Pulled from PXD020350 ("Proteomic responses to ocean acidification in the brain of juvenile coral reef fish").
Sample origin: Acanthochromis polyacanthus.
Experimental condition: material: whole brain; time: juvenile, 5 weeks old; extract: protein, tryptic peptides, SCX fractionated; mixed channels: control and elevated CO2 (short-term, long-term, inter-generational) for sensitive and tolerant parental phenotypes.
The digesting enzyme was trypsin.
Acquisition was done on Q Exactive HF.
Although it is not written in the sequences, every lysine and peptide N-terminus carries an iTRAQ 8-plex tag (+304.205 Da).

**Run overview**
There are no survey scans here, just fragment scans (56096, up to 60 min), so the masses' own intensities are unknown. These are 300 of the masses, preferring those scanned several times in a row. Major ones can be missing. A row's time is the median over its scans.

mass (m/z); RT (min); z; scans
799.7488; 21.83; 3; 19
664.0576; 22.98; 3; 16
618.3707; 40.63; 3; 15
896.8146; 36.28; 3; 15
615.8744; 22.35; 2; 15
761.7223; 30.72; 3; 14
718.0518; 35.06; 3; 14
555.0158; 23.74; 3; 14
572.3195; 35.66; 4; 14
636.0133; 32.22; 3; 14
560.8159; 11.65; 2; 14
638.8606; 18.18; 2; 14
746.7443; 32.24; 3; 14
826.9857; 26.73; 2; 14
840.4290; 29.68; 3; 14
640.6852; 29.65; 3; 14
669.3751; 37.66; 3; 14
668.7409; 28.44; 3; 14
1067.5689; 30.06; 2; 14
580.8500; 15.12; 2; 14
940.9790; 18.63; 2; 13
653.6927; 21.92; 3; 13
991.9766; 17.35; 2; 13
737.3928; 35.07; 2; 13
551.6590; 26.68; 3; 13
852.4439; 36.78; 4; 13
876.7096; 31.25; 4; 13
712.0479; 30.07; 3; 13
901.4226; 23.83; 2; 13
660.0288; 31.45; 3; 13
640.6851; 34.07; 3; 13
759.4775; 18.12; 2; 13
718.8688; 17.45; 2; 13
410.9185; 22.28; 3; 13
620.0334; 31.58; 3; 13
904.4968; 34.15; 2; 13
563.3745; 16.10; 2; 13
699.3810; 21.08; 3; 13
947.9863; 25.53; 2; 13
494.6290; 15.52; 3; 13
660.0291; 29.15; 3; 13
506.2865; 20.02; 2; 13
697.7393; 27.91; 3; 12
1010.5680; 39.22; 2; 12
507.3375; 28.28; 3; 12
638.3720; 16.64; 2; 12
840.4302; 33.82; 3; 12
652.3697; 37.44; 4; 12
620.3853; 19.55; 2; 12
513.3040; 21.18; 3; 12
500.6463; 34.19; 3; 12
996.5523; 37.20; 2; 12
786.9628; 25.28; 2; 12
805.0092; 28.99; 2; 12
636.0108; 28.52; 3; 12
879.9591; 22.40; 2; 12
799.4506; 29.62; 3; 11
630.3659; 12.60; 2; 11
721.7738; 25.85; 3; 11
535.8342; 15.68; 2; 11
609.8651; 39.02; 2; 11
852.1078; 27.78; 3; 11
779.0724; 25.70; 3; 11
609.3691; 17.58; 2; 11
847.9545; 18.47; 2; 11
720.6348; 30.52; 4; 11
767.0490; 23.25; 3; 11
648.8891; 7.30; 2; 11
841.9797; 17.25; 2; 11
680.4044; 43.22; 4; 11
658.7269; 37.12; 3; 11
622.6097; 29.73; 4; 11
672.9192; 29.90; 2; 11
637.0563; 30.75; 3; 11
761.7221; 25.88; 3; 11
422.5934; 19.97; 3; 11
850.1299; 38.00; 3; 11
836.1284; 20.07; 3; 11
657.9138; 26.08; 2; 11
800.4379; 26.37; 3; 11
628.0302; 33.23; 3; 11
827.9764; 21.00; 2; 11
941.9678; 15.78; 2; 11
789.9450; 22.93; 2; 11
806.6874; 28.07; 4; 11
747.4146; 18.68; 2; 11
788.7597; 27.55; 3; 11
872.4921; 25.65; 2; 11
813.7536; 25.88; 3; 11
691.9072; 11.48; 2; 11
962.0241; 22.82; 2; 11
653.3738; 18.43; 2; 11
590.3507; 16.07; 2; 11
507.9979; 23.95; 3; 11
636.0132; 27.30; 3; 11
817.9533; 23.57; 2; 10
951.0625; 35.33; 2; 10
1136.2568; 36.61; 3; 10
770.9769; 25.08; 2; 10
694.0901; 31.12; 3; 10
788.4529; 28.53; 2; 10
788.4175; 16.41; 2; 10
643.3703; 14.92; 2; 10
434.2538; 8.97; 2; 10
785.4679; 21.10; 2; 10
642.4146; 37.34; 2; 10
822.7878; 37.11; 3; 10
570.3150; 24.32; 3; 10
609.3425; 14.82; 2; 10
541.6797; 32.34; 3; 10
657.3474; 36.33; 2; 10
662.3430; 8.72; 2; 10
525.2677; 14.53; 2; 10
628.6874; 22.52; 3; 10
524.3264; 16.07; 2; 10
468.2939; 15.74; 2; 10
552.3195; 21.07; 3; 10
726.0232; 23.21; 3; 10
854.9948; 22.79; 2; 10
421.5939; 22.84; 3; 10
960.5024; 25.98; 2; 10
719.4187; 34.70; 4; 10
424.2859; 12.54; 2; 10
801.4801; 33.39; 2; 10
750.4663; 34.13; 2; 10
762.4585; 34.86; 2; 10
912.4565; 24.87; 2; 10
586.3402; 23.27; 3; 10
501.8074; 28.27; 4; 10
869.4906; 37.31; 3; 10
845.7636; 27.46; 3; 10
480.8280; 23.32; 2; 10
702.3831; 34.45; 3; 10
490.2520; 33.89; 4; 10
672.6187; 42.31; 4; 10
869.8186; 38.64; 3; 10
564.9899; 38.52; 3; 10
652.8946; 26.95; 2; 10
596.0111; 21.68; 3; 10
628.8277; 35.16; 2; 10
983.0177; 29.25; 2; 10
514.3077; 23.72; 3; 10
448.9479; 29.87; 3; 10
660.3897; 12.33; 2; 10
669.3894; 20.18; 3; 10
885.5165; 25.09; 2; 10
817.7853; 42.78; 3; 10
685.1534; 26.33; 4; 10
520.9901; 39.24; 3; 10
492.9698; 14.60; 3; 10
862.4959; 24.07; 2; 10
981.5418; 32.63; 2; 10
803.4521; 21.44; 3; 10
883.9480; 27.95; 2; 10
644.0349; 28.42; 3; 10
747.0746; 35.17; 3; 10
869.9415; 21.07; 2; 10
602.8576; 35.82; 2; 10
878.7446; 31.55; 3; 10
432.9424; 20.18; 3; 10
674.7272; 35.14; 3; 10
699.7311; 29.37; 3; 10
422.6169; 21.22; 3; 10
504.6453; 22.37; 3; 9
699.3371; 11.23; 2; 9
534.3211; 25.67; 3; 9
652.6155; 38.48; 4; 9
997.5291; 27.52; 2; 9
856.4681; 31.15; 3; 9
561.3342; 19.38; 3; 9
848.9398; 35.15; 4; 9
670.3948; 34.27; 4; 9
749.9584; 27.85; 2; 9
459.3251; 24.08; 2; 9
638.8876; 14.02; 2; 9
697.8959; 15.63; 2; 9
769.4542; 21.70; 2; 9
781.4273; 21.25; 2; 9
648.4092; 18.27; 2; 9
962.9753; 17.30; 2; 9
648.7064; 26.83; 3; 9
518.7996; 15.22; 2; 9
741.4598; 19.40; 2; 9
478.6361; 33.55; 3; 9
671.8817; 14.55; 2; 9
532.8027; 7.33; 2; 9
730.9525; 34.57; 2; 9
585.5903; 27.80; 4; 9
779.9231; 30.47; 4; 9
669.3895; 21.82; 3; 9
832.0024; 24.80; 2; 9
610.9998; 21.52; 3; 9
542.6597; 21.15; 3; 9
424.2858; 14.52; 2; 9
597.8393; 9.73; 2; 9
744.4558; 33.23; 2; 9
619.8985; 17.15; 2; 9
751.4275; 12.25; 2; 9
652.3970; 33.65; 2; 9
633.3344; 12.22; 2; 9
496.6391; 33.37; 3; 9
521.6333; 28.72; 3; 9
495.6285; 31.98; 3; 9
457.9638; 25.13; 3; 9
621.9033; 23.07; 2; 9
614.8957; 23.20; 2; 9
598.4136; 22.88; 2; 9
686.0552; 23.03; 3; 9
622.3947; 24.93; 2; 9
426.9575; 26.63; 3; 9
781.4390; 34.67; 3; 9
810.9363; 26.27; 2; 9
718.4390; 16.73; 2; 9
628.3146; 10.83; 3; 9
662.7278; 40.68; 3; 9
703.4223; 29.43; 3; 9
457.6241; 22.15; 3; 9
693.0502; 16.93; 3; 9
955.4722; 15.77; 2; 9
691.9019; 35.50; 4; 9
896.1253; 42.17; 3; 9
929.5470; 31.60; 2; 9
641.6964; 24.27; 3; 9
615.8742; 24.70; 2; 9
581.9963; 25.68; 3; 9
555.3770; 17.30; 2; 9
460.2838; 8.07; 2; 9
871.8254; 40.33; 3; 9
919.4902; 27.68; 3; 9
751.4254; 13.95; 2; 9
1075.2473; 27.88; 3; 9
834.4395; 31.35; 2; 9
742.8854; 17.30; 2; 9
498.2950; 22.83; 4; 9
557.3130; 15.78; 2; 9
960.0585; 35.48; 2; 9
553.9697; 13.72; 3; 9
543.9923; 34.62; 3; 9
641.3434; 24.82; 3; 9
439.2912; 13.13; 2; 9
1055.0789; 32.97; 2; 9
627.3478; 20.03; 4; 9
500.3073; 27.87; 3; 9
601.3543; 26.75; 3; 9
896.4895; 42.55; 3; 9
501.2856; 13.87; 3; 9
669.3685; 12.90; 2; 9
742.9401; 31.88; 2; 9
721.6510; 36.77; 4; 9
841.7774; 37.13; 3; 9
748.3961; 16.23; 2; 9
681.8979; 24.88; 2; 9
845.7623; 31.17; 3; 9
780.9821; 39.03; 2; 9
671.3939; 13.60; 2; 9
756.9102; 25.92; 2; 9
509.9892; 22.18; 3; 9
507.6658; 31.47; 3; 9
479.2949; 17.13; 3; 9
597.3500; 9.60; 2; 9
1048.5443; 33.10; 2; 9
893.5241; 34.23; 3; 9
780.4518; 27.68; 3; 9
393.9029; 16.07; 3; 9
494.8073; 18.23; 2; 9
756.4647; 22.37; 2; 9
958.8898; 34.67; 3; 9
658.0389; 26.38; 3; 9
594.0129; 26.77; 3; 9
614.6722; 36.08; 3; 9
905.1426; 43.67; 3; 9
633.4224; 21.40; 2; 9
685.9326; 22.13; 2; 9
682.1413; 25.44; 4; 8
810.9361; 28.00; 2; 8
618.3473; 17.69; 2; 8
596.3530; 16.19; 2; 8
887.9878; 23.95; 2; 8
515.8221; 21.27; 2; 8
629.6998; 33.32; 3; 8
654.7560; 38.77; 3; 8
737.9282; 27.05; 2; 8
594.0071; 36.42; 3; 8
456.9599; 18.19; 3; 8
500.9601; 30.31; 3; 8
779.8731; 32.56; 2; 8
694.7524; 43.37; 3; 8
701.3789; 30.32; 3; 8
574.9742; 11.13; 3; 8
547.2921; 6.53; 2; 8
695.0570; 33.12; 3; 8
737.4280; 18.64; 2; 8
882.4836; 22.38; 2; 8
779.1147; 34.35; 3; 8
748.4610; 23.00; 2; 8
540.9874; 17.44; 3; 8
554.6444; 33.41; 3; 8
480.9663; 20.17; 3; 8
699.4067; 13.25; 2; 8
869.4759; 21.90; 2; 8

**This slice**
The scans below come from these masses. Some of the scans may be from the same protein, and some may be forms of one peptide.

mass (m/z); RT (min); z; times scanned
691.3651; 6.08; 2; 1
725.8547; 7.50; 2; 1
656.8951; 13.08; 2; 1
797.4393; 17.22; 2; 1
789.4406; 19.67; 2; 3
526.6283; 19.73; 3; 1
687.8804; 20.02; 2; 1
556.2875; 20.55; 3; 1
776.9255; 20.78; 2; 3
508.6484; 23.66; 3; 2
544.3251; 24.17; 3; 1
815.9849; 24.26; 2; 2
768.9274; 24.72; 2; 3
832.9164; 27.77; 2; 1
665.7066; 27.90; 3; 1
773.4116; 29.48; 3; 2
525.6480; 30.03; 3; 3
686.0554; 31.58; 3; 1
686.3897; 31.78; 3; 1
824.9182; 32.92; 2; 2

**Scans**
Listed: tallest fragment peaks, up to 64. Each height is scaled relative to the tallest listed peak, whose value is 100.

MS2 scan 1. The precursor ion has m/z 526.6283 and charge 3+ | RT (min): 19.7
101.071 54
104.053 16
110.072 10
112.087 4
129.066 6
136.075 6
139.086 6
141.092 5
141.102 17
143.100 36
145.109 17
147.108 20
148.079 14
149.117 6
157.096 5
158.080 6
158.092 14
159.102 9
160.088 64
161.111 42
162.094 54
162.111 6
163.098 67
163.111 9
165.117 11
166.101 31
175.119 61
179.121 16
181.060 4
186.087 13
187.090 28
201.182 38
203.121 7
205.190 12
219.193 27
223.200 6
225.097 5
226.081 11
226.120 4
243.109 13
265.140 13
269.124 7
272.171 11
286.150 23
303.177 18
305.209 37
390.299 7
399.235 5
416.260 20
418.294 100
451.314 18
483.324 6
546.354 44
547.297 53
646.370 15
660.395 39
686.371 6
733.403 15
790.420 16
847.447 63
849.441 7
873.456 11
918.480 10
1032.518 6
Interpreted peaks:
mz,ion
101.071,immonium Q
104.053,immonium M
112.087,immonium R-NH3
158.092,y1-NH3
175.119,y1
186.087,AGG internal
243.109,NAG internal
286.150,y2-NH3
303.177,y2
305.209,whole tag
390.299,a1
399.235,y3-NH3
416.260,y3
418.294,b1
546.354,b2
547.297,y4
646.370,y5
660.395,b3
733.403,y6
790.420,y7
847.447,y8
918.480,y9
1032.518,y10
Interpretation: IQNAGGSVMIQR [confident]
From: Protein phosphatase 1B (A0A3Q1EZQ6)

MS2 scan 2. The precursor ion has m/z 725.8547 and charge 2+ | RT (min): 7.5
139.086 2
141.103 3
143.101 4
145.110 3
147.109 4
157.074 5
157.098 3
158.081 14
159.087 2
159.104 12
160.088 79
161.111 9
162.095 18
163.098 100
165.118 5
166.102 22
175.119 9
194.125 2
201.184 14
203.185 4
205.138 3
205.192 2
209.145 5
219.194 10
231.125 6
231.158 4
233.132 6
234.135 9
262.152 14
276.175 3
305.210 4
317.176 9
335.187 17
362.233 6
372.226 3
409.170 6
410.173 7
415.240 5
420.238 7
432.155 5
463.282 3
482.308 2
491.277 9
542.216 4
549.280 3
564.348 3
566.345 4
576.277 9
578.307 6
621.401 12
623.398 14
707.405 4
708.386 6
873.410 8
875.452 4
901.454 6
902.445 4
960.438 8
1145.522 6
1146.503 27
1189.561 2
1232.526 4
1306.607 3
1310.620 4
Interpreted peaks:
mz,ion
175.119,y1
262.152,y2
362.233,b1
463.282,a2
491.277,b2
576.277,y6
578.307,b3
873.410,y9
875.452,b6
960.438,y10
1189.561,b10
Interpretation: GESPAEGAGESR [probable]
From: Protein phosphatase 1B (A0A3Q1EZQ6)

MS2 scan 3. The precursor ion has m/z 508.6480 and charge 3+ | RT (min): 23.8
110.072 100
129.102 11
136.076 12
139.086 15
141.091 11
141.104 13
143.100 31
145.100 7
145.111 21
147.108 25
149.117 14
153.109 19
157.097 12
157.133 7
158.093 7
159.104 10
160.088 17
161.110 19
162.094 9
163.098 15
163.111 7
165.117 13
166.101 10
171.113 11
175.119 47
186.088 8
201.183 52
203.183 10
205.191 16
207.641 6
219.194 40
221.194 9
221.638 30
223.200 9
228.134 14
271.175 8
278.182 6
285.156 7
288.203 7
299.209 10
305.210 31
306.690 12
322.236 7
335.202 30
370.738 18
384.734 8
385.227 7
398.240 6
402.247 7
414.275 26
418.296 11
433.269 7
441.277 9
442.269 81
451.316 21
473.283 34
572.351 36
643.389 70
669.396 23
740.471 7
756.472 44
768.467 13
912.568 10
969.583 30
Interpreted peaks:
mz,ion
110.072,immonium H
129.102,GV-CO internal
157.097,GV internal
158.093,y1-NH3
171.113,LG internal
175.119,y1
186.088,AN internal
221.638,b1++
228.134,NI internal
271.175,y2-NH3
278.182,b2++
285.156,VAN internal
288.203,y2
305.210,whole tag
306.690,b3++
335.202,b4++
384.734,b5++
398.240,VANI internal
402.247,y3
414.275,a1
441.277,b6++
442.269,b1
473.283,y4
572.351,y5
643.389,y6
669.396,b4
740.471,a5
756.472,y7
768.467,b5
912.568,y9
969.583,y10
Interpretation: HLGGVLAVANIR [confident]
From: Prolyl endopeptidase (A0A3Q1GDG3)

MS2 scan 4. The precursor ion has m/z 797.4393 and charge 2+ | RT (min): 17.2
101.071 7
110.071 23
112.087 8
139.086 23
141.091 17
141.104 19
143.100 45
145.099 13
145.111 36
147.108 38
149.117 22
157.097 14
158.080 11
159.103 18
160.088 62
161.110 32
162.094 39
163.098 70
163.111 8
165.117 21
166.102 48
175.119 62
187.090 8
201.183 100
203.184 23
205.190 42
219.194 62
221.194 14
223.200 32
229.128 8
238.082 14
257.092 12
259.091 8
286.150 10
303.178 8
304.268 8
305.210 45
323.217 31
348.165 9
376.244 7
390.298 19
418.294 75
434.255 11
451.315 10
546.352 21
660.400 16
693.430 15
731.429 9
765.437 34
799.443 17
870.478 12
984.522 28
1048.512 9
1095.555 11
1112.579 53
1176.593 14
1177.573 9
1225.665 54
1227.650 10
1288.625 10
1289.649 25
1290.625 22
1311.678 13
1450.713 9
Compared with scan 1, the neutral mass is about 16.00 Da heavier. Recurring here: that scan's b1, b2, b3, y1 and y2. Moved by the same mass: scan 1's y10 to 1048.512.
Interpreted peaks:
mz,ion
101.071,immonium Q
112.087,immonium R-NH3
175.119,y1
286.150,y2-NH3
303.178,y2
305.210,whole tag
390.298,a1
418.294,b1
546.352,b2
660.400,b3
731.429,b4
765.437,parent-CH4SO++
799.443,y8-CH4SO
870.478,y9-CH4SO
984.522,y10-CH4SO
1048.512,y10
1112.579,y11-CH4SO
1176.593,y11
Interpretation: IQNAGGSVM(+15.99)IQR [confident]
From: Protein phosphatase 1B (A0A3Q1EZQ6)

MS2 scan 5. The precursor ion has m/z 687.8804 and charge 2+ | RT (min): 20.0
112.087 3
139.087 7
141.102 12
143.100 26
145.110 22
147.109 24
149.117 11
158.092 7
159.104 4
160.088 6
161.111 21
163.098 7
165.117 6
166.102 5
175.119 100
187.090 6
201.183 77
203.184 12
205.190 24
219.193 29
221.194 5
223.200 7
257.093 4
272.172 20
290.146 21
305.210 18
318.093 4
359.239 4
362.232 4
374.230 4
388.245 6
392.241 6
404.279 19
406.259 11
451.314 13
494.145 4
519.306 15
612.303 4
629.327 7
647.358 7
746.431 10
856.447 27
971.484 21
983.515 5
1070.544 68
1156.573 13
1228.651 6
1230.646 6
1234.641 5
Interpreted peaks:
mz,ion
112.087,immonium R-NH3
158.092,y1-NH3
175.119,y1
290.146,y2
305.210,whole tag
404.279,b1
519.306,b2
612.303,y5-NH3
629.327,y5
647.358,b4
746.431,b5
856.447,y8
971.484,y9
Interpretation: VDGAVPLEDR [confident]
From: Prolyl endopeptidase (A0A3Q1GDG3)

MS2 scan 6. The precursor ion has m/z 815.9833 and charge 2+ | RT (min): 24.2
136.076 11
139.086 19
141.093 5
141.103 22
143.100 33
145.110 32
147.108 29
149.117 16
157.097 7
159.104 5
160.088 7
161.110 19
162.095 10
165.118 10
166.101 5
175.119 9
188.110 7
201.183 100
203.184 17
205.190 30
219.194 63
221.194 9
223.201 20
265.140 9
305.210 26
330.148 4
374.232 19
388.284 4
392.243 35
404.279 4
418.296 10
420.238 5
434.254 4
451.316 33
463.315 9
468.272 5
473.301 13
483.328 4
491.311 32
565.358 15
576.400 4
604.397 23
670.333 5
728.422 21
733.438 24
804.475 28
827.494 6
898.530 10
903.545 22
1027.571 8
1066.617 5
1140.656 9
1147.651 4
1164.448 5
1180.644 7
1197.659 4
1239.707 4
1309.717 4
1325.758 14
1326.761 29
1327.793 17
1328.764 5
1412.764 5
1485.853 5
Interpreted peaks:
mz,ion
136.076,immonium Y
305.210,whole tag
392.243,b1
451.316,y1
463.315,a2
473.301,b2-H2O
491.311,b2
565.358,y2
576.400,a3
604.397,b3
728.422,y3
733.438,b4
804.475,b5
827.494,y4
898.530,y5
903.545,b6
1027.571,y6
1066.617,b7
1140.656,y7
1180.644,b8
1239.707,y8
Interpretation: SVIEAVYNK [confident]
From: Protein phosphatase 1B (A0A3Q1EZQ6)

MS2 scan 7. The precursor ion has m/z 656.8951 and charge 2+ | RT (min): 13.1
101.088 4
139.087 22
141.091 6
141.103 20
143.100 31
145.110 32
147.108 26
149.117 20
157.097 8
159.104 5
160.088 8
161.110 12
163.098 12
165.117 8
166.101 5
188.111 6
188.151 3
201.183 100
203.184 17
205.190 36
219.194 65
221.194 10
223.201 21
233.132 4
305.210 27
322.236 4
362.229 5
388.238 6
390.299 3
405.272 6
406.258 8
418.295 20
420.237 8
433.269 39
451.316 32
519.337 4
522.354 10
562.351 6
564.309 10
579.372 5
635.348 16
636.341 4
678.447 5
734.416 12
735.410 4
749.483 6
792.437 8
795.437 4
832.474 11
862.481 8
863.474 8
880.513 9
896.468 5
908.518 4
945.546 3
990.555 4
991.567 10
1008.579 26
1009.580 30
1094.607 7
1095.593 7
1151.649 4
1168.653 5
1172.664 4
Interpreted peaks: none
Interpretation: not identified

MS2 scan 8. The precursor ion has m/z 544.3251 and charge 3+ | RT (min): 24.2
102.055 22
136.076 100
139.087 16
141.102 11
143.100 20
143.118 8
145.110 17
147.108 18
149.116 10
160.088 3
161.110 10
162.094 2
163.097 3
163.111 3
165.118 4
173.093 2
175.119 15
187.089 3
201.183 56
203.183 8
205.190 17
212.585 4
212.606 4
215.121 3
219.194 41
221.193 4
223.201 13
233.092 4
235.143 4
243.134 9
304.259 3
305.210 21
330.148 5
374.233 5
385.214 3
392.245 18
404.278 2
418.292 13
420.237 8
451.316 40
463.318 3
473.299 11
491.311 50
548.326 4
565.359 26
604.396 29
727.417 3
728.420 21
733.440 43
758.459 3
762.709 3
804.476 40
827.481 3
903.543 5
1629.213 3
Same neutral mass as scan 6, in a different charge state and at about the same time. The peaks in common include that scan's b3, b4, b5, b6, y1, y2, y3 and y4.
Interpreted peaks:
mz,ion
102.055,immonium E
136.076,immonium Y
243.134,IE internal
305.210,whole tag
392.245,b1
451.316,y1
463.318,a2
473.299,b2-H2O
491.311,b2
548.326,y2-NH3
565.359,y2
604.396,b3
728.420,y3
733.440,b4
804.476,b5
827.481,y4
903.543,b6
Interpretation: SVIEAVYNK [confident]
From: Protein phosphatase 1B (A0A3Q1EZQ6)

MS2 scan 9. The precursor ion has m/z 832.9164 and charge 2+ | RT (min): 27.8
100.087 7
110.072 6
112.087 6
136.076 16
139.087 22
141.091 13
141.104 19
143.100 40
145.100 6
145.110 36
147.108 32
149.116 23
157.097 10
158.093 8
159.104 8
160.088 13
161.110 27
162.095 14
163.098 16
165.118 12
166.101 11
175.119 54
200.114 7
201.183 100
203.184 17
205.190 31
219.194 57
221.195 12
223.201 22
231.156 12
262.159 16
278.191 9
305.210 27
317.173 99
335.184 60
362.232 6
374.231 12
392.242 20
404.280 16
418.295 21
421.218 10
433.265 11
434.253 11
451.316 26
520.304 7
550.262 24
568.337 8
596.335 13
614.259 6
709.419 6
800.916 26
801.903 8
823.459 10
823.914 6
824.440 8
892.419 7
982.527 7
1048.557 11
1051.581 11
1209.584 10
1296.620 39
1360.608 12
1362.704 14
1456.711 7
Interpreted peaks:
mz,ion
112.087,immonium R-NH3
136.076,immonium Y
158.093,y1-NH3
175.119,y1
392.242,b1
421.218,y3-CH4SO
550.262,y4-CH4SO
568.337,a3
596.335,b3
614.259,y4
709.419,b4
800.916,parent-CH4SO++
823.459,b5
823.914,parent-H2O++
892.419,y7-CH4SO
1051.581,b7
1209.584,y10-CH4SO
Interpretation: SGFLNIDEYM(+15.99)R [probable]
From: Protein phosphatase 1B (A0A3Q1EZQ6)

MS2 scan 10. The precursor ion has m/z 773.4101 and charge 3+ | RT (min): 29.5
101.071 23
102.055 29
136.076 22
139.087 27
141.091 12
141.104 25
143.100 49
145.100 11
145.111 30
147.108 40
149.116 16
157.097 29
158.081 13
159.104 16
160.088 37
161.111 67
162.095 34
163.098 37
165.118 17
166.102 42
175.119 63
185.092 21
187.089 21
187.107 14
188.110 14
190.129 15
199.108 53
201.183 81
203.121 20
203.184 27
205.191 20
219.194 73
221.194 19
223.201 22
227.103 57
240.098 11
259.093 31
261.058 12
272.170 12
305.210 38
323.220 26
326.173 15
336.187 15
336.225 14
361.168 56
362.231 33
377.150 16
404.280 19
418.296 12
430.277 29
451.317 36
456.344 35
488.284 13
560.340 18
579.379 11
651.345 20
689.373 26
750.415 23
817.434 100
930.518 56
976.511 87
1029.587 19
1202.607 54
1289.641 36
Interpreted peaks:
mz,ion
101.071,immonium Q
102.055,immonium E
136.076,immonium Y
175.119,y1
305.210,whole tag
326.173,y5++
362.231,b1
488.284,y4
560.340,b3
651.345,y5
689.373,b4
750.415,y6
817.434,b5
930.518,b6
976.511,y8
1029.587,b7
1202.607,y10
1289.641,y11
Interpretation: GPTEQLVSPEPEVYAIER [confident]
From: a variant or close relative of Protein phosphatase 1B (A0A3Q1EZQ6)

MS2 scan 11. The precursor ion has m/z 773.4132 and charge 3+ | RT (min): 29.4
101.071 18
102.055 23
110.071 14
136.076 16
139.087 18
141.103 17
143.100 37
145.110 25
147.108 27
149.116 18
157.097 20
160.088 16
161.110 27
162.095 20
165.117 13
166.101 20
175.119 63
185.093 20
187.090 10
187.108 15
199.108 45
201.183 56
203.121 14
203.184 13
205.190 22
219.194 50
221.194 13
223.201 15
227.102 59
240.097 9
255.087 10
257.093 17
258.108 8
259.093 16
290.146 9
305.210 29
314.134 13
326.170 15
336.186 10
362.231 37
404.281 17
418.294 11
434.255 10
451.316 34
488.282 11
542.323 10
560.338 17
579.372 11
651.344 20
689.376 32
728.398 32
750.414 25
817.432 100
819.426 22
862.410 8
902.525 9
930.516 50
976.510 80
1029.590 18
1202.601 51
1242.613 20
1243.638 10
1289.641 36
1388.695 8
Same precursor as scan 10 and at about the same time. Shared peaks include scan 10's b7, y1, y4, y5, y6, y8, y10 and y11.
Interpreted peaks:
mz,ion
101.071,immonium Q
102.055,immonium E
136.076,immonium Y
175.119,y1
305.210,whole tag
314.134,SPE internal
326.170,PEV internal
362.231,b1
488.282,y4
542.323,b3-H2O
560.338,b3
651.344,y5
689.376,b4
750.414,y6
817.432,b5
902.525,a6
930.516,b6
976.510,y8
1029.590,b7
1202.601,y10
1289.641,y11
1388.695,y12
Interpretation: GPTEQLVSPEPEVYAIER [confident]
From: a variant or close relative of Protein phosphatase 1B (A0A3Q1EZQ6)

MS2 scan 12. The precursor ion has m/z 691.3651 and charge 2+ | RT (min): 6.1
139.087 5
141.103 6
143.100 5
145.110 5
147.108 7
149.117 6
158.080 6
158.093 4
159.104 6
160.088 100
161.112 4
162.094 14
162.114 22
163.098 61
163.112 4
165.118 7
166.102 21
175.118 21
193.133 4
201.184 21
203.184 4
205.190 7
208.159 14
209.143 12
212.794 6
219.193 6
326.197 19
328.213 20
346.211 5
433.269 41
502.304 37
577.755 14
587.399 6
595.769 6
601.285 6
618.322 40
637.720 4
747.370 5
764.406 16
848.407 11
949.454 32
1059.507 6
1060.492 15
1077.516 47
Interpreted peaks:
mz,ion
158.093,y1-NH3
175.118,y1
433.269,b1
618.322,y6
764.406,b4
848.407,y8
949.454,y9
Interpretation: QTTEPASSTR [confident]
From: Synaptotagmin VIa (A0A3Q1GLV0)

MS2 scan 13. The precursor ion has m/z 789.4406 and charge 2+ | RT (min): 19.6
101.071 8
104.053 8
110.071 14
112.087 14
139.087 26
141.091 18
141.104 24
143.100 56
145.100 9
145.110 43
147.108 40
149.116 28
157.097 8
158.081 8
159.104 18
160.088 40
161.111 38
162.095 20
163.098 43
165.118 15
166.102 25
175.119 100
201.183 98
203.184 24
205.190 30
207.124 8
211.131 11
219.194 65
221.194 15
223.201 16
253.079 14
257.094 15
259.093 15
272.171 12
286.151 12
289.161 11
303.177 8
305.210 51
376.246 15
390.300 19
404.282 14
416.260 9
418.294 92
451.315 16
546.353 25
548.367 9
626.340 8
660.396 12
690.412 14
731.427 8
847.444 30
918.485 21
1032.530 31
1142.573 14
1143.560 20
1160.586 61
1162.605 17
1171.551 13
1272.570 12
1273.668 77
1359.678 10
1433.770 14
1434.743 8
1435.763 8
The same neutral mass as scan 1, in a different charge state and at about the same time. The peaks in common include scan 1's b2, b3, y1, y2, y3, y8, y9 and y10.
Interpreted peaks:
mz,ion
101.071,immonium Q
104.053,immonium M
112.087,immonium R-NH3
175.119,y1
286.151,y2-NH3
303.177,y2
305.210,whole tag
390.300,a1
416.260,y3
418.294,b1
546.353,b2
660.396,b3
731.427,b4
847.444,y8
918.485,y9
1032.530,y10
1142.573,y11-H2O
1143.560,y11-NH3
1160.586,y11
1162.605,b9
Interpretation: IQNAGGSVMIQR [confident]
From: Protein phosphatase 1B (A0A3Q1EZQ6)

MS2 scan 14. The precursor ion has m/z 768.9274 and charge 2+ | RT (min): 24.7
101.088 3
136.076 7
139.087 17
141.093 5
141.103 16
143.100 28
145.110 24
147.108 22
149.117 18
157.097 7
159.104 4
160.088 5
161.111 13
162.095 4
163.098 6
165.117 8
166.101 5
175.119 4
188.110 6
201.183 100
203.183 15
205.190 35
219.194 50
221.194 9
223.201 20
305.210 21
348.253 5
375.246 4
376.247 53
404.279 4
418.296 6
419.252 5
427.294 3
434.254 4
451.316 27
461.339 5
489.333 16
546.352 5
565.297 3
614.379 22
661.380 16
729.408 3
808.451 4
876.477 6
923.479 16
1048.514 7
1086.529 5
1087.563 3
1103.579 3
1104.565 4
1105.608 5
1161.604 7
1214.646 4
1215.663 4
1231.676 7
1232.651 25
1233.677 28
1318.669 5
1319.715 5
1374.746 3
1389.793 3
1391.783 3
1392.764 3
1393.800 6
Interpreted peaks:
mz,ion
136.076,immonium Y
305.210,whole tag
348.253,a1
376.247,b1
451.316,y1
461.339,a2
489.333,b2
546.352,b3
614.379,y2
661.380,b4
729.408,y3
808.451,b5
876.477,y4
923.479,b6
1048.514,y6
1086.529,b7
1161.604,y7
Interpretation: ALGDFDYK [confident]
From: a variant or close relative of Protein phosphatase 1B (A0A3Q1EZQ6)

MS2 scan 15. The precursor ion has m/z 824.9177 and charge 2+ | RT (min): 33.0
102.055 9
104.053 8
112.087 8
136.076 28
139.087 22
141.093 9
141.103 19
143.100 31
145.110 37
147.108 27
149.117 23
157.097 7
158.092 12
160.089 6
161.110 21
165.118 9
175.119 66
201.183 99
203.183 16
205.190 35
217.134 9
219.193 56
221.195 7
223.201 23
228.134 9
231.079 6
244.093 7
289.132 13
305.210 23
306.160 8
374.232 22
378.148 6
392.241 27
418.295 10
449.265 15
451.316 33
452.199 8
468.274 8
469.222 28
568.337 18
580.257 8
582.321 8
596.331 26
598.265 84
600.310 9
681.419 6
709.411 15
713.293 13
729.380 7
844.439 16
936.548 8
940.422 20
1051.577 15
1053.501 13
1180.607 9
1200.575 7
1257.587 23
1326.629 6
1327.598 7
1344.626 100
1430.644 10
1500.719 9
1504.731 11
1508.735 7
Compared with scan 9, the neutral mass is about 16.00 Da lighter. The peaks in common include scan 9's b1, b3, b4, b7 and y1. Moved by the same mass: scan 9's y4 to 598.265.
Interpreted peaks:
mz,ion
102.055,immonium E
104.053,immonium M
112.087,immonium R-NH3
136.076,immonium Y
158.092,y1-NH3
175.119,y1
289.132,y2-NH3
305.210,whole tag
306.160,y2
392.241,b1
449.265,b2
452.199,y3-NH3
469.222,y3
568.337,a3
580.257,y4-H2O
596.331,b3
598.265,y4
681.419,a4
709.411,b4
713.293,y5
936.548,b6
940.422,y7
1051.577,b7
1053.501,y8
1180.607,b8
1200.575,y9
1257.587,y10
1326.629,b9-NH3
Interpretation: SGFLNIDEYMR [confident]
From: Protein phosphatase 1B (A0A3Q1EZQ6)

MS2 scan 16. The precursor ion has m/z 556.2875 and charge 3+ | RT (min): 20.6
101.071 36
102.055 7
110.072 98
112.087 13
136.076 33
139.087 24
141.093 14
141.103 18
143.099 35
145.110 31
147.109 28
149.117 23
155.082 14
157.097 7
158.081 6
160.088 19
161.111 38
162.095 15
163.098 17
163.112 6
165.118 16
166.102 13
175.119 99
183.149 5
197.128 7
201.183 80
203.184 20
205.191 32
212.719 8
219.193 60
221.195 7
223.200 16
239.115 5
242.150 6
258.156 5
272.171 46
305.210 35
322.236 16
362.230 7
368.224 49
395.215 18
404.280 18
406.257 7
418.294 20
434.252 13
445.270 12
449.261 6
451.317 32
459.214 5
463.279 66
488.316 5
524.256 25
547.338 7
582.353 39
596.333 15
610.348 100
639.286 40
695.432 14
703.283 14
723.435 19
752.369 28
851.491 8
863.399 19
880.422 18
Interpreted peaks:
mz,ion
101.071,immonium Q
102.055,immonium E
110.072,immonium H
112.087,immonium R-NH3
175.119,y1
258.156,y2-CH4SO
305.210,whole tag
395.215,y3-CH4SO
406.257,b1
445.270,b2-H2O
459.214,y3
463.279,b2
524.256,y4-CH4SO
582.353,a3
610.348,b3
639.286,y5-CH4SO
703.283,y5
723.435,b4
752.369,y6-CH4SO
851.491,b5
880.422,y7-CH4SO
Interpretation: TGFLQIDEHM(+15.99)R [confident]
From: a variant or close relative of Protein phosphatase 1B (A0A3Q1EZQ6)

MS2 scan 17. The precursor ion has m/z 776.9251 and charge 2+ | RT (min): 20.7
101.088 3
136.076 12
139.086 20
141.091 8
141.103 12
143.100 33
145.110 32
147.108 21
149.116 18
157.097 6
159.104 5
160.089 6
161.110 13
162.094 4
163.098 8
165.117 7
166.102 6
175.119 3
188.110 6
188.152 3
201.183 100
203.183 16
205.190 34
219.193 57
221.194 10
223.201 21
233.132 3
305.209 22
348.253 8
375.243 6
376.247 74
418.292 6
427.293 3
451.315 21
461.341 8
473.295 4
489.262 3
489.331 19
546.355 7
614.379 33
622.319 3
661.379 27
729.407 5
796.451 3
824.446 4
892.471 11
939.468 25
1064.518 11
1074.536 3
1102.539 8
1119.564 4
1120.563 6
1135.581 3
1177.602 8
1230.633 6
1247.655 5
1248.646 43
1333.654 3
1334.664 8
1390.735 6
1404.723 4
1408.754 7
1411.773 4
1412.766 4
Interpreted peaks:
mz,ion
136.076,immonium Y
305.209,whole tag
348.253,a1
376.247,b1
451.315,y1
461.341,a2
489.331,b2
546.355,b3
614.379,y2
661.379,b4
729.407,y3
796.451,a5
824.446,b5
892.471,y4
939.468,b6
1064.518,y6
1074.536,a7
1102.539,b7
1177.602,y7
Interpretation: ALGDYDYK [confident]
From: Protein phosphatase 1B (A0A3Q1EZQ6)

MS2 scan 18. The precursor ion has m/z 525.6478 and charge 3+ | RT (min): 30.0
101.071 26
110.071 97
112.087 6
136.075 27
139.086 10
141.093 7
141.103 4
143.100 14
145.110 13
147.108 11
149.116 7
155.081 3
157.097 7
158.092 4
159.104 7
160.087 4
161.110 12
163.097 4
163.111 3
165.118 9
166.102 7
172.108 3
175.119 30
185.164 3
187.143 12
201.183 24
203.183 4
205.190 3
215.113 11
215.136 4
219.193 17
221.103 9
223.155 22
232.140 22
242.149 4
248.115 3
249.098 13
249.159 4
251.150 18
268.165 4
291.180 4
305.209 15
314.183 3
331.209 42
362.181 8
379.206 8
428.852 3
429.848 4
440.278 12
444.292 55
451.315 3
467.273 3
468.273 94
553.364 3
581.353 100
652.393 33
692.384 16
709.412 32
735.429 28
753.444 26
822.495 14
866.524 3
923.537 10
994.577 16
Interpreted peaks:
mz,ion
101.071,immonium Q
110.071,immonium H
112.087,immonium R-NH3
136.075,immonium Y
157.097,VG internal
158.092,y1-NH3
175.119,y1
187.143,TL-CO internal
215.113,y2-NH3
215.136,TL internal
223.155,HI-CO internal
232.140,y2
242.149,LQ internal
251.150,HI internal
291.180,y5++
305.209,whole tag
314.183,y3-NH3
331.209,y3
379.206,LQH internal
440.278,a1
444.292,y4
468.273,b1
553.364,a2
581.353,b2
652.393,b3
692.384,y6-NH3
709.412,y6
735.429,b4-H2O
753.444,b4
822.495,y7
866.524,b5
923.537,y8
994.577,b6
Interpretation: YIATLQHIVGR [confident]
From: Prolyl endopeptidase (A0A3Q1GDG3)

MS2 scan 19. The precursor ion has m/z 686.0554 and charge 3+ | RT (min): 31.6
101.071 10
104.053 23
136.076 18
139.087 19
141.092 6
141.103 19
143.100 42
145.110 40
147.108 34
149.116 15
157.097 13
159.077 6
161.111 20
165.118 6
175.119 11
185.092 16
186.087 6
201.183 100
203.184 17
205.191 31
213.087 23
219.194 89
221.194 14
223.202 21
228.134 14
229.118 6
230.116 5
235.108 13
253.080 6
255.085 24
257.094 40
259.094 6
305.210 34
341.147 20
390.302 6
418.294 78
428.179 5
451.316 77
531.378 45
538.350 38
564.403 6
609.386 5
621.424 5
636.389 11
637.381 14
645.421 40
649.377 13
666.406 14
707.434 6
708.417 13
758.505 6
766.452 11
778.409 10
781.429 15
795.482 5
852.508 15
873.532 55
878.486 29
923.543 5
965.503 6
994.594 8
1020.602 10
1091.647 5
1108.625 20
Interpreted peaks:
mz,ion
101.071,immonium Q
305.210,whole tag
390.302,a1
418.294,b1
428.179,SPDQ internal
451.316,y1
531.378,b2
538.350,y2
645.421,b3
649.377,y3-NH3
666.406,y3
758.505,b4
781.429,y4
873.532,b5
878.486,y5
1020.602,b6
1091.647,b7
Interpretation: LINIDFASPDQSK [confident]
From: Prolyl endopeptidase (A0A3Q1GDG3)

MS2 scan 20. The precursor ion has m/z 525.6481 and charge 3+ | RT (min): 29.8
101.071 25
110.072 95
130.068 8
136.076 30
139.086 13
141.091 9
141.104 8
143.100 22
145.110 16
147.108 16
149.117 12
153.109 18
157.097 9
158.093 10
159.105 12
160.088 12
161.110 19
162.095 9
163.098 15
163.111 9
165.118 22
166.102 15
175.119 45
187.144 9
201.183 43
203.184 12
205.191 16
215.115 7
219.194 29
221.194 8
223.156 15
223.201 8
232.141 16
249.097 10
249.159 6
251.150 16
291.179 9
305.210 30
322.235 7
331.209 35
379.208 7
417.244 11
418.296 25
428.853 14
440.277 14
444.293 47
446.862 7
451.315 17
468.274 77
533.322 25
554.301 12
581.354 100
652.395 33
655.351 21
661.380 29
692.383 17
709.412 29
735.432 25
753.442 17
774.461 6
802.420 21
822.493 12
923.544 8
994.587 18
Same precursor as scan 18 and at about the same time. Shared peaks include scan 18's y1, y2, y3, y4, y5++, y6, y7 and y8.
Interpreted peaks:
mz,ion
101.071,immonium Q
110.072,immonium H
136.076,immonium Y
157.097,VG internal
158.093,y1-NH3
175.119,y1
215.115,y2-NH3
223.156,HI-CO internal
232.141,y2
251.150,HI internal
291.179,y5++
305.210,whole tag
331.209,y3
379.208,LQH internal
440.277,a1
444.293,y4
468.274,b1
581.354,b2
652.395,b3
692.383,y6-NH3
709.412,y6
735.432,b4-H2O
753.442,b4
822.493,y7
923.544,y8
994.587,b6
Interpretation: YIATLQHIVGR [confident]
From: Prolyl endopeptidase (A0A3Q1GDG3)
Apparently also in the isolation window: IDQIFTHLER (3+, m/z 525.96): y3 417.244, b2 533.322, y4 554.301, y5 655.351, b3 661.380, b4 774.461, y6 802.420

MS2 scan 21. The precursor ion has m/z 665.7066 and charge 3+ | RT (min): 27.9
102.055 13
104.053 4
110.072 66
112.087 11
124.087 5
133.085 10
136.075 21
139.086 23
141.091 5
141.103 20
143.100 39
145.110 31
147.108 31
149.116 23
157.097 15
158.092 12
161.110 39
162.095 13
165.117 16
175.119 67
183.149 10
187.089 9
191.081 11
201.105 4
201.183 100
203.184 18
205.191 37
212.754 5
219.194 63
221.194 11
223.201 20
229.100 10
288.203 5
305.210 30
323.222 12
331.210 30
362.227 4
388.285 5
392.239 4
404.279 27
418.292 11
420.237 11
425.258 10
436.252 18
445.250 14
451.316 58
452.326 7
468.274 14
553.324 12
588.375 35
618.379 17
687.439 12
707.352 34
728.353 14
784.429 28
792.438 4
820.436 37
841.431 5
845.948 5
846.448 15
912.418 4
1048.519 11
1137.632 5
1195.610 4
Interpreted peaks:
mz,ion
102.055,immonium E
104.053,immonium M
110.072,immonium H
305.210,whole tag
392.239,a1
420.237,b1
451.316,y1
588.375,y2
687.439,y3
707.352,b4
792.438,a5
820.436,b5
1048.519,b7
1195.610,b8
Interpretation: DGTEIPMFIVHK [probable] / MYELTLRPIEGNVR [unlikely]
The evidence is split between these peptides.
From: Prolyl endopeptidase (A0A3Q1GDG3)

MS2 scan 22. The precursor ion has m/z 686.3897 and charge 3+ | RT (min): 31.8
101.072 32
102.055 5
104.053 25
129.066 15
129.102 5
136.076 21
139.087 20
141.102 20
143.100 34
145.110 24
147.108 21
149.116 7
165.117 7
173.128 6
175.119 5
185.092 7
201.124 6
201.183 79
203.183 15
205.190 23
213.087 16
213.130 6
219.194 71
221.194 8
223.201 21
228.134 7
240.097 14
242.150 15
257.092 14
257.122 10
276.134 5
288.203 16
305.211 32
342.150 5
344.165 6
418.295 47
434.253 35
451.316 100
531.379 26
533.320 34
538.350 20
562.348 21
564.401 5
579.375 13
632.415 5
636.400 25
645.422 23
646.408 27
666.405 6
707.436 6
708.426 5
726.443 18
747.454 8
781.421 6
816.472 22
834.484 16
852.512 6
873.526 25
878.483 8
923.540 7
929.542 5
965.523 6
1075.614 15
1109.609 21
Interpreted peaks:
mz,ion
101.072,immonium Q
305.211,whole tag
418.295,b1
451.316,y1
531.379,b2
538.350,y2
645.422,b3
666.405,y3
873.526,b5
878.483,y5
965.523,y6
Interpretation: LINIDFASPDQSK as its M+1 isotope [confident]
From: Prolyl endopeptidase (A0A3Q1GDG3)

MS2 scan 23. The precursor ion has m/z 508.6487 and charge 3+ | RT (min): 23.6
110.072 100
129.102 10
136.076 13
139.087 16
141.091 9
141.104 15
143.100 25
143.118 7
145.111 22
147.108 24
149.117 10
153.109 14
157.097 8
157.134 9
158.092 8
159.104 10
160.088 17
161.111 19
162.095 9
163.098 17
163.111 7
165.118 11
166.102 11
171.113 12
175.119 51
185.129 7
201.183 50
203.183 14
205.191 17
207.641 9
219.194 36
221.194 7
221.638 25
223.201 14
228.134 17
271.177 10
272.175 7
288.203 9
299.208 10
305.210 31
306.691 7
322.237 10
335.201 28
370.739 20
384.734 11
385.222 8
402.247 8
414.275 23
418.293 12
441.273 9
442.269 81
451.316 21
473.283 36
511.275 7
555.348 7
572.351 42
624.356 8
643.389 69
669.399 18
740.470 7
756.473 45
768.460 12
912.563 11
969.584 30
Same precursor as scan 3 and at about the same time. The peaks in common include scan 3's y2, y3, y4, y5, y6, y7, y9 and y10.
Interpreted peaks:
mz,ion
110.072,immonium H
129.102,GV-CO internal
143.118,LG-CO internal
157.097,GV internal
157.134,LA-CO internal
158.092,y1-NH3
171.113,LG internal
175.119,y1
185.129,LA internal
221.638,b1++
228.134,NI internal
271.177,y2-NH3
288.203,y2
305.210,whole tag
306.691,b3++
335.201,b4++
384.734,b5++
385.222,y3-NH3
402.247,y3
414.275,a1
441.273,b6++
442.269,b1
473.283,y4
555.348,b2
572.351,y5
643.389,y6
669.399,b4
740.470,a5
756.473,y7
768.460,b5
912.563,y9
969.584,y10
Interpretation: HLGGVLAVANIR [confident]
From: Prolyl endopeptidase (A0A3Q1GDG3)

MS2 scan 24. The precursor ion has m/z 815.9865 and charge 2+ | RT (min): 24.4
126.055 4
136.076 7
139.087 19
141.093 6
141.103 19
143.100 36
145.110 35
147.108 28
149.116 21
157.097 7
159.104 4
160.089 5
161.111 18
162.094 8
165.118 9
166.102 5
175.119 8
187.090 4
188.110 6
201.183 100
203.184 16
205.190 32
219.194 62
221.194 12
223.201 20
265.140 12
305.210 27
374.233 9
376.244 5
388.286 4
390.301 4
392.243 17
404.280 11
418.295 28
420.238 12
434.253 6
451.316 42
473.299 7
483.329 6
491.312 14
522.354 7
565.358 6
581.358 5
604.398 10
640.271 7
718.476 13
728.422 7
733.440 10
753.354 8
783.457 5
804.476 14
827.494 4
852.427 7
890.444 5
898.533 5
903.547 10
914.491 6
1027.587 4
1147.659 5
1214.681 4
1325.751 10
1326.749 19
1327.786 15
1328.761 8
Same neutral mass as scan 8, in a different charge state and at about the same time. The peaks in common include that scan's b3, b4, b5, b6, y1, y2, y3 and y4.
Interpreted peaks:
mz,ion
136.076,immonium Y
305.210,whole tag
392.243,b1
451.316,y1
473.299,b2-H2O
491.312,b2
565.358,y2
604.398,b3
728.422,y3
733.440,b4
804.476,b5
827.494,y4
898.533,y5
903.547,b6
1027.587,y6
Interpretation: SVIEAVYNK [confident]
From: Protein phosphatase 1B (A0A3Q1EZQ6)

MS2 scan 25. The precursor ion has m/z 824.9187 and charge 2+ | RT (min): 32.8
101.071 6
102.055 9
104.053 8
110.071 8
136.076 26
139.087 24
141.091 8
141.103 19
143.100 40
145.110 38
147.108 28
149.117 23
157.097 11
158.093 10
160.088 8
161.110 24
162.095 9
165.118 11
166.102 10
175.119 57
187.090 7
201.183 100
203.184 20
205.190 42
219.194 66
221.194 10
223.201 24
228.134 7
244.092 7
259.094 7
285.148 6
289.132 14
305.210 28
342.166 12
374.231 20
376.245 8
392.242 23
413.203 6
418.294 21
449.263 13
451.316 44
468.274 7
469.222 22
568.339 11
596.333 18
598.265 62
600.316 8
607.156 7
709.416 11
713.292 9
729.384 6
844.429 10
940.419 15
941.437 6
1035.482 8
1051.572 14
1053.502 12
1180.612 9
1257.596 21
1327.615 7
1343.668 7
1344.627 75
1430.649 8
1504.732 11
The same precursor as scan 15 and at about the same time. Shared peaks include that scan's b8, y1, y3, y4, y5, y7, y8 and y10.
Interpreted peaks:
mz,ion
102.055,immonium E
104.053,immonium M
136.076,immonium Y
158.093,y1-NH3
175.119,y1
289.132,y2-NH3
305.210,whole tag
392.242,b1
449.263,b2
469.222,y3
568.339,a3
596.333,b3
598.265,y4
709.416,b4
713.292,y5
940.419,y7
1051.572,b7
1053.502,y8
1180.612,b8
1257.596,y10
1343.668,b9
Interpretation: SGFLNIDEYMR [confident]
From: Protein phosphatase 1B (A0A3Q1EZQ6)

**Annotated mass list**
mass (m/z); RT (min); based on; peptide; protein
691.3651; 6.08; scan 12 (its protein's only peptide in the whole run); QTTEPASSTR; Synaptotagmin VIa (A0A3Q1GLV0) (rests on one peptide)
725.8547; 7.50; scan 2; GESPAEGAGESR; Protein phosphatase 1B (A0A3Q1EZQ6)
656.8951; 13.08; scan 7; unknown; -
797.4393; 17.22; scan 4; IQNAGGSVM(+15.99)IQR; Protein phosphatase 1B (A0A3Q1EZQ6)
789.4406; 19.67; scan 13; IQNAGGSVMIQR; Protein phosphatase 1B (A0A3Q1EZQ6)
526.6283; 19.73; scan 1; IQNAGGSVMIQR; Protein phosphatase 1B (A0A3Q1EZQ6)
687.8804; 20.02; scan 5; VDGAVPLEDR; Prolyl endopeptidase (A0A3Q1GDG3)
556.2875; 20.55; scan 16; TGFLQIDEHM(+15.99)R; a variant or close relative of Protein phosphatase 1B (A0A3Q1EZQ6)
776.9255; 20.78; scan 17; ALGDYDYK; Protein phosphatase 1B (A0A3Q1EZQ6)
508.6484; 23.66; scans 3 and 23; HLGGVLAVANIR; Prolyl endopeptidase (A0A3Q1GDG3)
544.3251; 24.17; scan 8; SVIEAVYNK; Protein phosphatase 1B (A0A3Q1EZQ6)
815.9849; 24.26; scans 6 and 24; SVIEAVYNK; Protein phosphatase 1B (A0A3Q1EZQ6)
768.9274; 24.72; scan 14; ALGDFDYK; a variant or close relative of Protein phosphatase 1B (A0A3Q1EZQ6)
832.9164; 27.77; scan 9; SGFLNIDEYM(+15.99)R; Protein phosphatase 1B (A0A3Q1EZQ6)
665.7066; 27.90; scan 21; DGTEIPMFIVHK; Prolyl endopeptidase (A0A3Q1GDG3)
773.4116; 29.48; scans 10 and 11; GPTEQLVSPEPEVYAIER; a variant or close relative of Protein phosphatase 1B (A0A3Q1EZQ6)
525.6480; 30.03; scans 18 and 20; YIATLQHIVGR; Prolyl endopeptidase (A0A3Q1GDG3)
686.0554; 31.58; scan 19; LINIDFASPDQSK; Prolyl endopeptidase (A0A3Q1GDG3)
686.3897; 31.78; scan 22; LINIDFASPDQSK as its M+1 isotope; Prolyl endopeptidase (A0A3Q1GDG3)
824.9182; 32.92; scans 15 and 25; SGFLNIDEYMR; Protein phosphatase 1B (A0A3Q1EZQ6)

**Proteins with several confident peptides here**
- Scans 1, 2, 4, 6, 8, 9, 10, 11, 13, 14, 15, 16, 17, 24 and 25: 8 peptides of Protein phosphatase 1B (A0A3Q1EZQ6) or of its close relatives.
- Scans 3, 5, 18, 19, 20, 21, 22 and 23: 5 peptides of Prolyl endopeptidase (A0A3Q1GDG3). These scans cover residues 189-198, 344-356, 477-488, 525-536 and 683-693 of its 741 residues.